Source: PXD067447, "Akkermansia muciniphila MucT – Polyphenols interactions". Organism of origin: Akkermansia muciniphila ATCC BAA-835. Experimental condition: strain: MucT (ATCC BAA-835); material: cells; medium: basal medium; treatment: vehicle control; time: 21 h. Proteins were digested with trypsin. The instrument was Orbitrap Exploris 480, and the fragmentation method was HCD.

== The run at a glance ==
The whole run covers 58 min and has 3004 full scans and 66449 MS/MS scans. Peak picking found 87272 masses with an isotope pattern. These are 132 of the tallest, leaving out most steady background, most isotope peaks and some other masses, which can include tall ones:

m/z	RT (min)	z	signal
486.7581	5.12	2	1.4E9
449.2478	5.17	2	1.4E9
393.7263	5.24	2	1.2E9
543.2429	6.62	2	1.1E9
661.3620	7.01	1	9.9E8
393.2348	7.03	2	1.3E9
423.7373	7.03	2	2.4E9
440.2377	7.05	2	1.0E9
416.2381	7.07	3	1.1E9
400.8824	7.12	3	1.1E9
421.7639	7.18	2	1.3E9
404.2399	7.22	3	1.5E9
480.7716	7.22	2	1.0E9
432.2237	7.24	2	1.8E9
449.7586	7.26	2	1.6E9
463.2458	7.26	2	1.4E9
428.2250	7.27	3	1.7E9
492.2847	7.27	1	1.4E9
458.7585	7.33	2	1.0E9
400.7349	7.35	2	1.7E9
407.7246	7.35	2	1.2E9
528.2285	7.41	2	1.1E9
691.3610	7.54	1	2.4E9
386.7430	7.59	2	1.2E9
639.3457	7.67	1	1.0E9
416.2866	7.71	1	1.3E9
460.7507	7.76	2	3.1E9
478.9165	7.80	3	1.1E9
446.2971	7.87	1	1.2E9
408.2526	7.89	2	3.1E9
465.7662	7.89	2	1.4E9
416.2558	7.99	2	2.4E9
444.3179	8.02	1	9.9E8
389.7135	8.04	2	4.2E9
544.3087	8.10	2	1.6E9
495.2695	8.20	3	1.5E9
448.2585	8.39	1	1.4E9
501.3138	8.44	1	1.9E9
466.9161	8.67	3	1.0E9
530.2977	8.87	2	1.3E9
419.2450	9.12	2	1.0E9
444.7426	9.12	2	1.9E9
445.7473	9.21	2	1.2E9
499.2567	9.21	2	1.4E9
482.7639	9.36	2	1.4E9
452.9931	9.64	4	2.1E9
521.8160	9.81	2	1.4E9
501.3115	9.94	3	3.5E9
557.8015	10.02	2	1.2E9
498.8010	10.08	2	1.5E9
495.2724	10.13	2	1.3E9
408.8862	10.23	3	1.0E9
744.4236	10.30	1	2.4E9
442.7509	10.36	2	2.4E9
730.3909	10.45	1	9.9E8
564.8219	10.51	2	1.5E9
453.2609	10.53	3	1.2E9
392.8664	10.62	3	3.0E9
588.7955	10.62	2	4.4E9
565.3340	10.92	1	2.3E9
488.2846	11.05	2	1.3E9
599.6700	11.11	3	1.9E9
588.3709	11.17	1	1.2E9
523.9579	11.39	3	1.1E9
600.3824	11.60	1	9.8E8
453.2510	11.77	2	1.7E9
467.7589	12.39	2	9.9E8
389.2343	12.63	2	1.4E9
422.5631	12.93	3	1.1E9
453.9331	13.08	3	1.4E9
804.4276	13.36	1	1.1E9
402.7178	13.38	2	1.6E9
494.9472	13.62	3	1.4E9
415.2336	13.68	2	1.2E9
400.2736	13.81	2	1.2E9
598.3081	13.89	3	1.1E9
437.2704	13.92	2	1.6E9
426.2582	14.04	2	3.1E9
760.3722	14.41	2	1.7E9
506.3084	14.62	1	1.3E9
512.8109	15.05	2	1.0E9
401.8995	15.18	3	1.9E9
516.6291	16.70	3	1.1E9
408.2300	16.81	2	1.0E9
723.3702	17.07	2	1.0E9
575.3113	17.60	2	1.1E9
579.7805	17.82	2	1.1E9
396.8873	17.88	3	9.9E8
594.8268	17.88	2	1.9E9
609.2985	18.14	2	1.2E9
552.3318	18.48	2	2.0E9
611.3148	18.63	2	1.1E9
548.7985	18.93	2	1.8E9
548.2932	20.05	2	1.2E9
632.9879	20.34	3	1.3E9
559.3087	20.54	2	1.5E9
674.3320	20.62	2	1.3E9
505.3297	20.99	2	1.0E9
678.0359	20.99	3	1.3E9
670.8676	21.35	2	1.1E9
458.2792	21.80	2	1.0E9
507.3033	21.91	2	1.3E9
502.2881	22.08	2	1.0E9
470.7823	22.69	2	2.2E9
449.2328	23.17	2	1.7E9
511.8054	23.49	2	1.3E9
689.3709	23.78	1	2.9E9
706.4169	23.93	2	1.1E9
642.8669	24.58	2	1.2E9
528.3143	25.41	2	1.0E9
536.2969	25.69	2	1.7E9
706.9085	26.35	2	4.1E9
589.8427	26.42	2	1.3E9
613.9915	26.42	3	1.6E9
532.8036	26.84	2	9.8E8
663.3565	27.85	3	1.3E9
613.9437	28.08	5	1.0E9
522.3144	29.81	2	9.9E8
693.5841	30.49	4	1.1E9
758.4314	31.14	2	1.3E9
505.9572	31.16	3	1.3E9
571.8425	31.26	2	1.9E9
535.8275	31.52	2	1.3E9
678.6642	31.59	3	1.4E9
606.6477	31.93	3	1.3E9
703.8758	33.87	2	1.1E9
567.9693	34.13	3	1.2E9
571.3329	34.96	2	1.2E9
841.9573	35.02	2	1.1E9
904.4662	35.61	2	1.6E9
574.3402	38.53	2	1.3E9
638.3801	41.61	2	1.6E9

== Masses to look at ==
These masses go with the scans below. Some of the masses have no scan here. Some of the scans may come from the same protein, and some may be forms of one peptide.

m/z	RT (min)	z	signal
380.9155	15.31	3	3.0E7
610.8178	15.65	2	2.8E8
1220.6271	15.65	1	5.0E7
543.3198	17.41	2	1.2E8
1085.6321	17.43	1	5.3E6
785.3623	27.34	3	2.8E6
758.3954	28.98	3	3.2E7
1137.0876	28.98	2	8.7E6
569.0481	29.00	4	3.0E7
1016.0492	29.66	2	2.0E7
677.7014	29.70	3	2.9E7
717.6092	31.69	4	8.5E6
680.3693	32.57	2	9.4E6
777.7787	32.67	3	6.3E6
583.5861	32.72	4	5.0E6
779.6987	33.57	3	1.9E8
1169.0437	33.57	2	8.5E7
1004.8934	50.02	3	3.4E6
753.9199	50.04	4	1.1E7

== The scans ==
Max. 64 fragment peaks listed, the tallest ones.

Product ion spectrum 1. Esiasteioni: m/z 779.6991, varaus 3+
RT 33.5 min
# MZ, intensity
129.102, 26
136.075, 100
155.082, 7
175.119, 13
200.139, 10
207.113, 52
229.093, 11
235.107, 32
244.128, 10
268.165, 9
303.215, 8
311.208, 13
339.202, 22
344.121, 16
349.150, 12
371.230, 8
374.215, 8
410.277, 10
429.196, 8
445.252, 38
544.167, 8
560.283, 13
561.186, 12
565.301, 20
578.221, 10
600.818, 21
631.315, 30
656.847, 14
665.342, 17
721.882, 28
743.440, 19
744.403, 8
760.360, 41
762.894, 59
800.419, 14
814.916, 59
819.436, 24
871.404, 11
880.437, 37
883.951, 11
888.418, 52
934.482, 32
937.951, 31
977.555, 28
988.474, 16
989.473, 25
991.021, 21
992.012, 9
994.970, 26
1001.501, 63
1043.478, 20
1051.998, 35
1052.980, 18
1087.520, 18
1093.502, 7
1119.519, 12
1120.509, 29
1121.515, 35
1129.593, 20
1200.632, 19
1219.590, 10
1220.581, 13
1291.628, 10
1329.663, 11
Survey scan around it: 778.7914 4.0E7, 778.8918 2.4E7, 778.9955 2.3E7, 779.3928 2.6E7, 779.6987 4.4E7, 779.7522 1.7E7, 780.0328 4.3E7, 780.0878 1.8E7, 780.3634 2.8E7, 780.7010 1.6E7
Leading candidate: YANNDMADLEAKLQEADAAGAR
Confidence: confident
Competing matches: -
From: 2-amino-3-ketobutyrate coenzyme A ligase (kbl, B2ULD3)
Matched peaks:
136.08 immonium Y
175.12 y1+
200.14 int AK
207.11 a2+
229.09 int NN
235.11 b2+
344.12 int NND
349.15 b3+
374.22 y4+
429.20 int ADLE
445.25 y5+
560.28 y6+
565.30 y11++
578.22 b5+
600.82 y12++
631.32 y7+
665.34 y13++
721.88 y14++
760.36 y8+
814.92 y16++
880.44 y17++
888.42 y9+
937.95 y18++
994.97 y19++
1001.50 y10+
1043.48 y20-NH3++
1052.00 y20++
1087.52 y21++
1129.59 y11+
1200.63 y12+
1329.66 y13+

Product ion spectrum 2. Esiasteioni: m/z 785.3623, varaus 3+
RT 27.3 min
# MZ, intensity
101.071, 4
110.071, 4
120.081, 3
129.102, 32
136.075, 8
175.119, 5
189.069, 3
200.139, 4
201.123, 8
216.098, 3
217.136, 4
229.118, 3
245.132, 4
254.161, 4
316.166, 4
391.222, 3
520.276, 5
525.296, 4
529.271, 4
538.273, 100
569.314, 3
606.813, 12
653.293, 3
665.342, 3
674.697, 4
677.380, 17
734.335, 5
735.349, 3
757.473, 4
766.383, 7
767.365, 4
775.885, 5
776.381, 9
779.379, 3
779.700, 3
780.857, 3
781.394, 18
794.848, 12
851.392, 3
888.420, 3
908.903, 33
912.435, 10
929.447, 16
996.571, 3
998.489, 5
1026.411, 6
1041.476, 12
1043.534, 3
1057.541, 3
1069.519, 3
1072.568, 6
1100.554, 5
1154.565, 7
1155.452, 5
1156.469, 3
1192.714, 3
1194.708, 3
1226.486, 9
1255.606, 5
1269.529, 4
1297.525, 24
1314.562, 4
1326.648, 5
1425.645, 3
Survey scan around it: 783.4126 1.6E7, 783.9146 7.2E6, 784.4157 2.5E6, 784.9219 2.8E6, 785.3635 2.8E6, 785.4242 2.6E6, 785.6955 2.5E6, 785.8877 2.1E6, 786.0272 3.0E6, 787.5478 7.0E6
Leading candidate: YANNDM[Oxidation]ADLEAKLQEADAAGAR at M+1
Confidence: unlikely
Competing matches: -
From: 2-amino-3-ketobutyrate coenzyme A ligase (kbl, B2ULD3), if the peptide is right
Matched peaks:
101.07 immonium Q
136.08 immonium Y
175.12 y1+
316.17 y7++
665.34 y13++
888.42 y9+

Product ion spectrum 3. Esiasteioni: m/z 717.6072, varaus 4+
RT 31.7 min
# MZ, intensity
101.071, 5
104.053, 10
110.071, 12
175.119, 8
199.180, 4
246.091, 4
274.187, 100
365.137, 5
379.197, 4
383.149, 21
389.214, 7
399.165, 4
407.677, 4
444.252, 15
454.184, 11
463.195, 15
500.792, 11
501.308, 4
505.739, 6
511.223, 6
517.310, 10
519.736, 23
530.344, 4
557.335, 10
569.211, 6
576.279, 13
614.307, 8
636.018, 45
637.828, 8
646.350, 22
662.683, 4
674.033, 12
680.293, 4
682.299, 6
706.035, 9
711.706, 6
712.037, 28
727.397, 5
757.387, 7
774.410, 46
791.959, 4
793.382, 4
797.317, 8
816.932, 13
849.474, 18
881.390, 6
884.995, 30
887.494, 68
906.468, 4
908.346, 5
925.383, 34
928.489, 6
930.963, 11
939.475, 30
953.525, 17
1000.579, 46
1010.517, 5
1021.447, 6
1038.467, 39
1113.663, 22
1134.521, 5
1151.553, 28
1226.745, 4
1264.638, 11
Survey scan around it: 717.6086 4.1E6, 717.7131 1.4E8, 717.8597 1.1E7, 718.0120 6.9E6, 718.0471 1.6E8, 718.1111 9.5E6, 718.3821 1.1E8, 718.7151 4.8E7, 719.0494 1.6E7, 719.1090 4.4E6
Leading candidate: FRYANNDMADLEAKLQEADAAGARVK
Confidence: possible
Competing matches: -
From: 2-amino-3-ketobutyrate coenzyme A ligase (kbl, B2ULD3), if the peptide is right
Matched peaks:
101.07 immonium Q
104.05 immonium M
530.34 y5+
881.39 b7+
928.49 y18++

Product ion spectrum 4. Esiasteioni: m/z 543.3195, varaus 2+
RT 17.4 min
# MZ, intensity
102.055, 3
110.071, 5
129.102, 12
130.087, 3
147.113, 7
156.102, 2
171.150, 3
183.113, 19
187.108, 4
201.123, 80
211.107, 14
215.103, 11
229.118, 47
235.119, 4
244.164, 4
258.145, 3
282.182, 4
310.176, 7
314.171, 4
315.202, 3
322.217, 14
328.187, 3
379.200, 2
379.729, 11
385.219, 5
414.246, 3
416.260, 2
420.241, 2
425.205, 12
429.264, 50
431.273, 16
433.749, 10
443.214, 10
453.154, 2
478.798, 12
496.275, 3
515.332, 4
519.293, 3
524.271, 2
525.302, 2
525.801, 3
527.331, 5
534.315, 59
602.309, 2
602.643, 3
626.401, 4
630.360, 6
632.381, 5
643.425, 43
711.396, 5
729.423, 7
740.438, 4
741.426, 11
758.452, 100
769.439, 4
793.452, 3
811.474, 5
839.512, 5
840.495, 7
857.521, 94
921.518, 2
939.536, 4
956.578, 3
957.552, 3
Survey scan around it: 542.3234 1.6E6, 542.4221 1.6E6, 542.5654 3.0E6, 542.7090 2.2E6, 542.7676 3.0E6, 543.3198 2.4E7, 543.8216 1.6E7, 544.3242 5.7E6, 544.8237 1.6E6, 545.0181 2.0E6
Leading candidate: EVVDVLRQK
Confidence: confident
Competing matches: -
From: 2-amino-3-ketobutyrate coenzyme A ligase (kbl, B2ULD3)
Matched peaks:
102.06 a1+
129.10 y1-H2O+
130.09 y1-NH3+
147.11 y1+
187.11 int VD-CO
201.12 a2+
211.11 b2-H2O+
215.10 int VD
229.12 b2+
258.15 y2-NH3+
310.18 b3-H2O+
314.17 int VVD
322.22 y5++
328.19 b3+
379.73 y6++
414.25 y3-NH3+
425.21 b4-H2O+
429.26 y7++
431.27 y3+
443.21 b4+
478.80 y8++
524.27 b5-H2O+
527.33 y4-NH3+
534.32 precursor-H2O++
626.40 y5-NH3+
643.43 y5+
740.44 y6-H2O+
741.43 y6-NH3+
758.45 y6+
793.45 b7-H2O+
811.47 b7+
839.51 y7-H2O+
840.50 y7-NH3+
857.52 y7+
921.52 b8-H2O+

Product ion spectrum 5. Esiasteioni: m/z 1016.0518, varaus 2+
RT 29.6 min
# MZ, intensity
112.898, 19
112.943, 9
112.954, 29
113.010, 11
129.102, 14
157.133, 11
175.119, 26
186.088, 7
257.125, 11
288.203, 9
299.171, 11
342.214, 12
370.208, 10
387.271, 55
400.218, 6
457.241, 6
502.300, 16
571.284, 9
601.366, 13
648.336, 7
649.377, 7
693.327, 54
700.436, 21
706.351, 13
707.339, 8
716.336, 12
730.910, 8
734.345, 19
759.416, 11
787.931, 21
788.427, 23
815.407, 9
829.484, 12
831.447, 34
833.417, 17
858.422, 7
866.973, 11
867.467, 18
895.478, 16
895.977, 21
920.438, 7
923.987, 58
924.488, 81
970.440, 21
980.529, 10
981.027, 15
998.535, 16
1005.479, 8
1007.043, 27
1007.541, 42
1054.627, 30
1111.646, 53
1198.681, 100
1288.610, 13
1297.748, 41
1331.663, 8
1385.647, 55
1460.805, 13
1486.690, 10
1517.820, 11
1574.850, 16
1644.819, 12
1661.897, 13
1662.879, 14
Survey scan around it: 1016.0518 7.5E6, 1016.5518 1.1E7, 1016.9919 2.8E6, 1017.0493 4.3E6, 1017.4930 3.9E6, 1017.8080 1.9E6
Leading candidate: ALGGASGGYVSGPKEVVDVLR
Confidence: confident
Competing matches: -
From: 2-amino-3-ketobutyrate coenzyme A ligase (kbl, B2ULD3)
Matched peaks:
157.13 a2+
175.12 y1+
186.09 int GGA
288.20 y2+
299.17 b4+
342.21 a5+
370.21 b5+
387.27 y3+
457.24 b6+
502.30 y4+
571.28 b8+
601.37 y5+
649.38 y12++
700.44 y6+
706.35 a9+
716.34 b9-H2O+
730.91 y13++
734.35 b9+
759.42 y14++
787.93 y15++
788.43 y15++ isotope
815.41 b10-H2O+
829.48 y7+
831.45 y16++
833.42 b10+
866.97 y17++
867.47 y17++ isotope
895.48 y18++
895.98 y18++ isotope
920.44 b11+
923.99 y19++
924.49 y19++ isotope
980.53 y20++
981.03 y20++ isotope
1007.04 precursor-H2O++
1007.54 precursor-NH3++
1054.63 y9+
1111.65 y10+
1198.68 y11+
1297.75 y12+
1331.66 b15+
1460.81 y13+
1517.82 y14+
1574.85 y15+
1644.82 b18+
1661.90 y16+

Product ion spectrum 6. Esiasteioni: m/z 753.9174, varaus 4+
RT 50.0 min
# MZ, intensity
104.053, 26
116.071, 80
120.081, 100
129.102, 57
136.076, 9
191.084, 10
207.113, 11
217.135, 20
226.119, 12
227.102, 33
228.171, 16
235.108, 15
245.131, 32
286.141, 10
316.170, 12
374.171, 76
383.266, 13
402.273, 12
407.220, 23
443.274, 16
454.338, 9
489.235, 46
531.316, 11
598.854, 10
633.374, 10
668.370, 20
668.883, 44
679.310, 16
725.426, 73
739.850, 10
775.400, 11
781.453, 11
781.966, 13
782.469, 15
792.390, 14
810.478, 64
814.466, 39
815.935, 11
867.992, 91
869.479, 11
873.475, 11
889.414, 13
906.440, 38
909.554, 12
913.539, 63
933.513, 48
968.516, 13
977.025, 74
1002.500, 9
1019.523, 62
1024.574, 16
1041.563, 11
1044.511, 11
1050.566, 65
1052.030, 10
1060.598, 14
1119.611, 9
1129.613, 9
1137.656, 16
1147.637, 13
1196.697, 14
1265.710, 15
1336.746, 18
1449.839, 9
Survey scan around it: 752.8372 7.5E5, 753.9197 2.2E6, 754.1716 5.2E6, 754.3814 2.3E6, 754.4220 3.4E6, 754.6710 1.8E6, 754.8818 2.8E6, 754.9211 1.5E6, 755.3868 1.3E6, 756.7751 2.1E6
Leading candidate: VKLISTDGVFSMDGIIAQLDKIHELAAK
Confidence: confident
Competing matches: -
From: 2-amino-3-ketobutyrate coenzyme A ligase (kbl, B2ULD3)
Matched peaks:
104.05 immonium M
120.08 immonium F
129.10 y1-H2O+
207.11 int FS-CO
228.17 b2+
235.11 int FS
286.14 int DGI
402.27 y4+
454.34 b4+
531.32 y5+
633.37 y11++
668.37 y6+
668.88 y12++
725.43 y13++
781.45 y7+
781.97 y14++
782.47 y14++ isotope
810.48 y15++
814.47 b8+
867.99 y16++
909.55 y8+
913.54 b9+
933.51 y17++
968.52 y18-NH3++
977.03 y18++
1024.57 y9+
1041.56 y19-H2O++
1050.57 y19++
1060.60 b10+
1119.61 y21-H2O++
1129.61 b11-H2O+
1137.66 y10+
1147.64 b11+
1265.71 y11+
1336.75 y12+
1449.84 y13+
Likely interfering peptide: MLAYEALNIPFEP, charge 2, m/z 754.37; its peaks: y1+ 116.07, b2+ 245.13, b3+ 316.17, y4+ 489.24, b6+ 679.31, b8+ 906.44, b9+ 1019.52

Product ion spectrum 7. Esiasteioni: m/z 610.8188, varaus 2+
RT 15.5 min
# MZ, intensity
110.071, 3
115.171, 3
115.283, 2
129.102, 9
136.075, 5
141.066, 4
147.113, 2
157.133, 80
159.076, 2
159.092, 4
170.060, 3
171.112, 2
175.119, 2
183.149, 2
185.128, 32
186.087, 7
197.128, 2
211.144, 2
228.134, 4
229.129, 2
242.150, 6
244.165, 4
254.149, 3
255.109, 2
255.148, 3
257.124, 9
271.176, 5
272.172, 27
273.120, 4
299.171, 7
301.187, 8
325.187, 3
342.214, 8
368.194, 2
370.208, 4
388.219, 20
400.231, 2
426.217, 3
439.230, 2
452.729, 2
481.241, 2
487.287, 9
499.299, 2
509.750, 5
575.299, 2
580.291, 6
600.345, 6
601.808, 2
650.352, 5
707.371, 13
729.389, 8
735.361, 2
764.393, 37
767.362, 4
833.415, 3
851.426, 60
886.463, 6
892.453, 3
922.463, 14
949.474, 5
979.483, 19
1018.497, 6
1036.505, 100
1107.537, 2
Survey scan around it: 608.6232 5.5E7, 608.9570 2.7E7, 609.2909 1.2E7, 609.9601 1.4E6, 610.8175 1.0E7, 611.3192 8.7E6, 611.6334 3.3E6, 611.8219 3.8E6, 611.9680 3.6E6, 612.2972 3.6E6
Compared with scan 5, the neutral mass is about 810.47 Da lighter. The peaks in common include scan 5's b4+, b5+ and b10+. Moved by the same mass: scan 5's y9+ to 244.17 (y2+ here), y10+ to 301.19 (y3+ here), y11+ to 388.22 (y4+ here), y12+ to 487.29 (y5+ here), y13+ to 650.35 (y6+ here).
Leading candidate: ALGGASGGYVSGPK
Confidence: confident
Competing matches: -
From: 2-amino-3-ketobutyrate coenzyme A ligase (kbl, B2ULD3)
Matched peaks:
129.10 y1-H2O+
136.08 immonium Y
141.07 int AS-H2O
147.11 y1+
157.13 a2+
159.08 int AS
171.11 int LG
185.13 b2+
186.09 int GGA
228.13 int LGG
242.15 b3+
244.17 y2+
271.18 a4+
273.12 int GGAS
299.17 b4+
301.19 y3+
342.21 a5+
370.21 b5+
388.22 y4+
426.22 y9++
439.23 b6-H2O+
452.73 y10-H2O++
481.24 y11-H2O++
487.29 y5+
509.75 y12-H2O++
575.30 y13++
601.81 precursor-H2O++
650.35 y6+
707.37 y7+
764.39 y8+
833.42 b10+
851.43 y9+
922.46 y10+
979.48 y11+
1018.50 y12-H2O+
1036.51 y12+

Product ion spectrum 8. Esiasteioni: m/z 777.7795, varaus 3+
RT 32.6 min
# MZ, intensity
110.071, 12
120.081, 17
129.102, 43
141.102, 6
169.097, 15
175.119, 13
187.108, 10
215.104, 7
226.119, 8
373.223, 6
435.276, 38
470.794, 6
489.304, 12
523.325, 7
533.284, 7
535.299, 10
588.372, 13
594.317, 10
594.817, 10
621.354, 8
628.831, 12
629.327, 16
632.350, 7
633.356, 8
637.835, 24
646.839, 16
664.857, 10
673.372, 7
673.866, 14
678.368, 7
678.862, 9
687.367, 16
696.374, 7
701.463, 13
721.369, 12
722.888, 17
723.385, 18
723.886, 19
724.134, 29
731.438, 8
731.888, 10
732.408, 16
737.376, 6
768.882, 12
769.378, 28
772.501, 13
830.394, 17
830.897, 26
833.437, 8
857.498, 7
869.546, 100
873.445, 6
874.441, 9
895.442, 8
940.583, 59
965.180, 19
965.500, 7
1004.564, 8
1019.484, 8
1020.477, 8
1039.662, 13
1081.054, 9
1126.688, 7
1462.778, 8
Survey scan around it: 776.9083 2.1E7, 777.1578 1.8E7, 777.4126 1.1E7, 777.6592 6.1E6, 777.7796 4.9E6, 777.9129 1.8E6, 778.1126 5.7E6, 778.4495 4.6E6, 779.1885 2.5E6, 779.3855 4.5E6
Leading candidate: QKARPYLFSNSVAPAIVAASIK
Confidence: probable
Competing matches: -
From: 2-amino-3-ketobutyrate coenzyme A ligase (kbl, B2ULD3)
Matched peaks:
120.08 b2-H2O++
129.10 y1-H2O+
141.10 int AP-CO
169.10 int AP
187.11 int SV
435.28 y9++
470.79 y10++
489.30 y5+
523.33 int PAIVAA
588.37 y6+
594.32 b10-H2O++
594.82 b10-NH3++
637.84 b11-H2O++
646.84 b11++
687.37 b12-H2O++
696.37 b12++
701.46 y7+
722.89 b13-H2O++
723.39 b13-NH3++
723.89 b13-NH3++ isotope
731.89 b13++
772.50 y8+
857.50 b7+
869.55 y9+
940.58 y10+
1004.56 b8+
1126.69 y12+
1462.78 b13+

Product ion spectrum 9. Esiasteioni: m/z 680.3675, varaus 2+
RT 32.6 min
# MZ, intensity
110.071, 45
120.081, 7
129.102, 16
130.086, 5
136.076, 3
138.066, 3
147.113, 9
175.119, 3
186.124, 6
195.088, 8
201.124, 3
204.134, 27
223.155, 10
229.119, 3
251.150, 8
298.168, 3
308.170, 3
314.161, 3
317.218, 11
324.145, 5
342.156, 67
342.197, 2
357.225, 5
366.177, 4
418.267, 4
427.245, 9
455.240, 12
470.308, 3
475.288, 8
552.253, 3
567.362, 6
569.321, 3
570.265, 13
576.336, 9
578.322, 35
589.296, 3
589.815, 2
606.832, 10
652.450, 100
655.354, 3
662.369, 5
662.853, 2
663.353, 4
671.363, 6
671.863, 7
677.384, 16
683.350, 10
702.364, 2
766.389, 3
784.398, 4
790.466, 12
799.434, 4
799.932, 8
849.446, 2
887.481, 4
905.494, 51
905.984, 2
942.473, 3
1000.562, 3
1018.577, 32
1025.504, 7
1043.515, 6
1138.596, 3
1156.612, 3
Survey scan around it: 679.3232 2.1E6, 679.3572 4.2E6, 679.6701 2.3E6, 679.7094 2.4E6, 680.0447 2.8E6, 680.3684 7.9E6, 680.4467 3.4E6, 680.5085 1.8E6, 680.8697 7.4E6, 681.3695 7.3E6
Leading candidate: FGHIDITTGTLGK
Confidence: confident
Competing matches: -
From: 2-amino-3-ketobutyrate coenzyme A ligase (kbl, B2ULD3)
Matched peaks:
110.07 immonium H
120.08 immonium F
129.10 y1-H2O+
130.09 y1-NH3+
147.11 y1+
186.12 y2-H2O+
195.09 int GH
201.12 int ID-CO
204.13 y2+
223.16 int HI-CO
229.12 int ID
251.15 int HI
308.17 int GHI
314.16 a3+
317.22 y3+
324.15 b3-H2O+
342.16 b3+
366.18 int HID
418.27 y4+
427.25 a4+
455.24 b4+
475.29 y5+
552.25 b5-H2O+
569.32 y11-H2O++
570.27 b5+
576.34 y6+
578.32 y11++
606.83 y12++
655.35 a6+
671.36 precursor-H2O++
671.86 precursor-H2O++ isotope
677.38 y7+
683.35 b6+
766.39 b7-H2O+
784.40 b7+
790.47 y8+
887.48 y9-H2O+
905.49 y9+
942.47 b9+
1000.56 y10-H2O+
1018.58 y10+
1025.50 b10-H2O+
1043.52 b10+
1138.60 b11-H2O+

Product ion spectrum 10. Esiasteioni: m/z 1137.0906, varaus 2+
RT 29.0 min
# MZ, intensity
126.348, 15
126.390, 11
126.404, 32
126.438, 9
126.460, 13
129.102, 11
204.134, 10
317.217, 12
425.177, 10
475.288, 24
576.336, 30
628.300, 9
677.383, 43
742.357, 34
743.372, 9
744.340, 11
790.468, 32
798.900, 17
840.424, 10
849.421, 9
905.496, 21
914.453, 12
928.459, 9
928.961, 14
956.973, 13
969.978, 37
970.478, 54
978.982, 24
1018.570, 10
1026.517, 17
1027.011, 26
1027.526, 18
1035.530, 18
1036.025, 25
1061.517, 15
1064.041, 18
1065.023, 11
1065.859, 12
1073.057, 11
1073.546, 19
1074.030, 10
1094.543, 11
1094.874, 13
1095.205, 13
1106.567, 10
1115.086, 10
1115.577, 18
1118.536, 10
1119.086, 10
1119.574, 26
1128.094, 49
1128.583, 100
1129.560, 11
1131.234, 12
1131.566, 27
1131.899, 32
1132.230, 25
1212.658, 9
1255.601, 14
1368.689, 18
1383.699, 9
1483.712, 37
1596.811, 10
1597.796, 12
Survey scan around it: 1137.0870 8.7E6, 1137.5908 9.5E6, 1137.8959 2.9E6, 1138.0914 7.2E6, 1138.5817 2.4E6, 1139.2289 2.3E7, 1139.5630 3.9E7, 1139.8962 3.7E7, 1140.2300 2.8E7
Against scan 9, the neutral mass is about 913.45 Da heavier. Recurring here: that scan's y2+, y3+, y5+, y6+, y7+, y8+, y9+ and y10+. Moved by the same mass: that scan's b3+ to 1255.60 (b11+ here), b4+ to 1368.69 (b12+ here), b5+ to 1483.71 (b13+ here), b6+ to 1596.81 (b14+ here).
Leading candidate: GTHEYRGLFGHIDITTGTLGK
Confidence: confident
Competing matches: -
From: 2-amino-3-ketobutyrate coenzyme A ligase (kbl, B2ULD3)
Matched peaks:
129.10 y1-H2O+
204.13 y2+
317.22 y3+
425.18 b4+
475.29 y5+
576.34 y6+
628.30 b11++
677.38 y7+
742.36 b13++
744.34 b6+
790.47 y8+
798.90 b14++
840.42 b15-H2O++
849.42 b15++
905.50 y9+
914.45 b8+
928.46 b17++
928.96 b17++ isotope
969.98 b18-H2O++
970.48 b18-NH3++
978.98 b18++
1018.57 y10+
1026.52 b19-H2O++
1027.01 b19-NH3++
1035.53 b19++
1036.03 b19++ isotope
1061.52 b9+
1064.04 b20++
1118.54 b10+
1128.09 precursor-H2O++
1128.58 precursor-NH3++
1212.66 y12+
1255.60 b11+
1368.69 b12+
1483.71 b13+
1596.81 b14+

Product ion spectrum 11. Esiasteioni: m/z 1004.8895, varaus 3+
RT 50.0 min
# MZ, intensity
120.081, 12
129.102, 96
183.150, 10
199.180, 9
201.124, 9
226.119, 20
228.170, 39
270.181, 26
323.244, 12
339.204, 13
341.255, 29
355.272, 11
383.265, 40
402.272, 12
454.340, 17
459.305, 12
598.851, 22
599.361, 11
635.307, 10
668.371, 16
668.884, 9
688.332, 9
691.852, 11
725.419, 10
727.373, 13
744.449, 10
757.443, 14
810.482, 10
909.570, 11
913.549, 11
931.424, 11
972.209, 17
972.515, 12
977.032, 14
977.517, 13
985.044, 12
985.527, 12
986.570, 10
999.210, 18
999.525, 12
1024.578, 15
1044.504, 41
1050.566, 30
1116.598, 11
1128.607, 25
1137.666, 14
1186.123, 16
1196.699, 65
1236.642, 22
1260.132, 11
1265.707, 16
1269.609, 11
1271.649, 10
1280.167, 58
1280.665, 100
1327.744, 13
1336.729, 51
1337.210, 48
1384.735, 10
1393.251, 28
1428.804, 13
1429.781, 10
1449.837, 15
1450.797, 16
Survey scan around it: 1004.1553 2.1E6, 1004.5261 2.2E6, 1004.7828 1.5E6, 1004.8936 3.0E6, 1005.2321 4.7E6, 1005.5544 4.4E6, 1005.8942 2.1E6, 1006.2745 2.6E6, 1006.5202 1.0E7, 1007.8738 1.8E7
The same neutral mass as scan 6, in a different charge state and at about the same time. The peaks in common include that scan's y10+, y11+, y12++, y13+, y13++, y15++, y18++ and y19++.
Leading candidate: VKLISTDGVFSMDGIIAQLDKIHELAAK
Confidence: confident
Competing matches: -
From: 2-amino-3-ketobutyrate coenzyme A ligase (kbl, B2ULD3)
Matched peaks:
120.08 immonium F
129.10 y1-H2O+
201.12 y2-NH3+
228.17 b2+
323.24 b3-H2O+
341.26 b3+
355.27 int KLI
402.27 y4+
454.34 b4+
668.37 y6+
668.88 y12++
725.42 y13++
757.44 b7+
810.48 y15++
909.57 y8+
913.55 b9+
977.03 y18++
999.21 precursor-NH3+++
1024.58 y9+
1050.57 y19++
1116.60 b21++
1128.61 y21++
1137.67 y10+
1186.12 y22++
1236.64 y23++
1265.71 y11+
1271.65 y24-NH3++
1280.17 y24++
1280.67 y24++ isotope
1384.74 y26-NH3++
1393.25 y26++
1449.84 y13+

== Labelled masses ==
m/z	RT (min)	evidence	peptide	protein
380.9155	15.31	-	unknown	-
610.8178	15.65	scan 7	ALGGASGGYVSGPK	kbl
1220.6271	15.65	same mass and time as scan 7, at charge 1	ALGGASGGYVSGPK	kbl
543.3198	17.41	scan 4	EVVDVLRQK	kbl
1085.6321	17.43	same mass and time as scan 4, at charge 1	EVVDVLRQK	kbl
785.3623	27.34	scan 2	YANNDM[Oxidation]ADLEAKLQEADAAGAR at M+1 (only a guess)	kbl, if the peptide is right
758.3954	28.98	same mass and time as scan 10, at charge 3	GTHEYRGLFGHIDITTGTLGK	kbl
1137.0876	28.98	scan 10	GTHEYRGLFGHIDITTGTLGK	kbl
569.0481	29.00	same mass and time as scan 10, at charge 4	GTHEYRGLFGHIDITTGTLGK	kbl
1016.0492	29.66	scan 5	ALGGASGGYVSGPKEVVDVLR	kbl
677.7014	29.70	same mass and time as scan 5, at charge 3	ALGGASGGYVSGPKEVVDVLR	kbl
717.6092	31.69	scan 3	FRYANNDMADLEAKLQEADAAGARVK (uncertain)	kbl, if the peptide is right
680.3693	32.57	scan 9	FGHIDITTGTLGK	kbl
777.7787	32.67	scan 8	QKARPYLFSNSVAPAIVAASIK	kbl
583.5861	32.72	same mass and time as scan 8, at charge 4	QKARPYLFSNSVAPAIVAASIK	kbl
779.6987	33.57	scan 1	YANNDMADLEAKLQEADAAGAR	kbl
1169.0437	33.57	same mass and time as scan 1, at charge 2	YANNDMADLEAKLQEADAAGAR	kbl
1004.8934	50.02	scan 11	VKLISTDGVFSMDGIIAQLDKIHELAAK	kbl
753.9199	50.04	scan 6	VKLISTDGVFSMDGIIAQLDKIHELAAK	kbl

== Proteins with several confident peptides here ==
- Scans 1, 4, 5, 6, 7, 8, 9, 10 and 11: 8 peptides of 2-amino-3-ketobutyrate coenzyme A ligase (kbl, B2ULD3). These scans cover residues 154-203 and 225-288 of its 399 residues. Scans 2 and 3 may belong here too.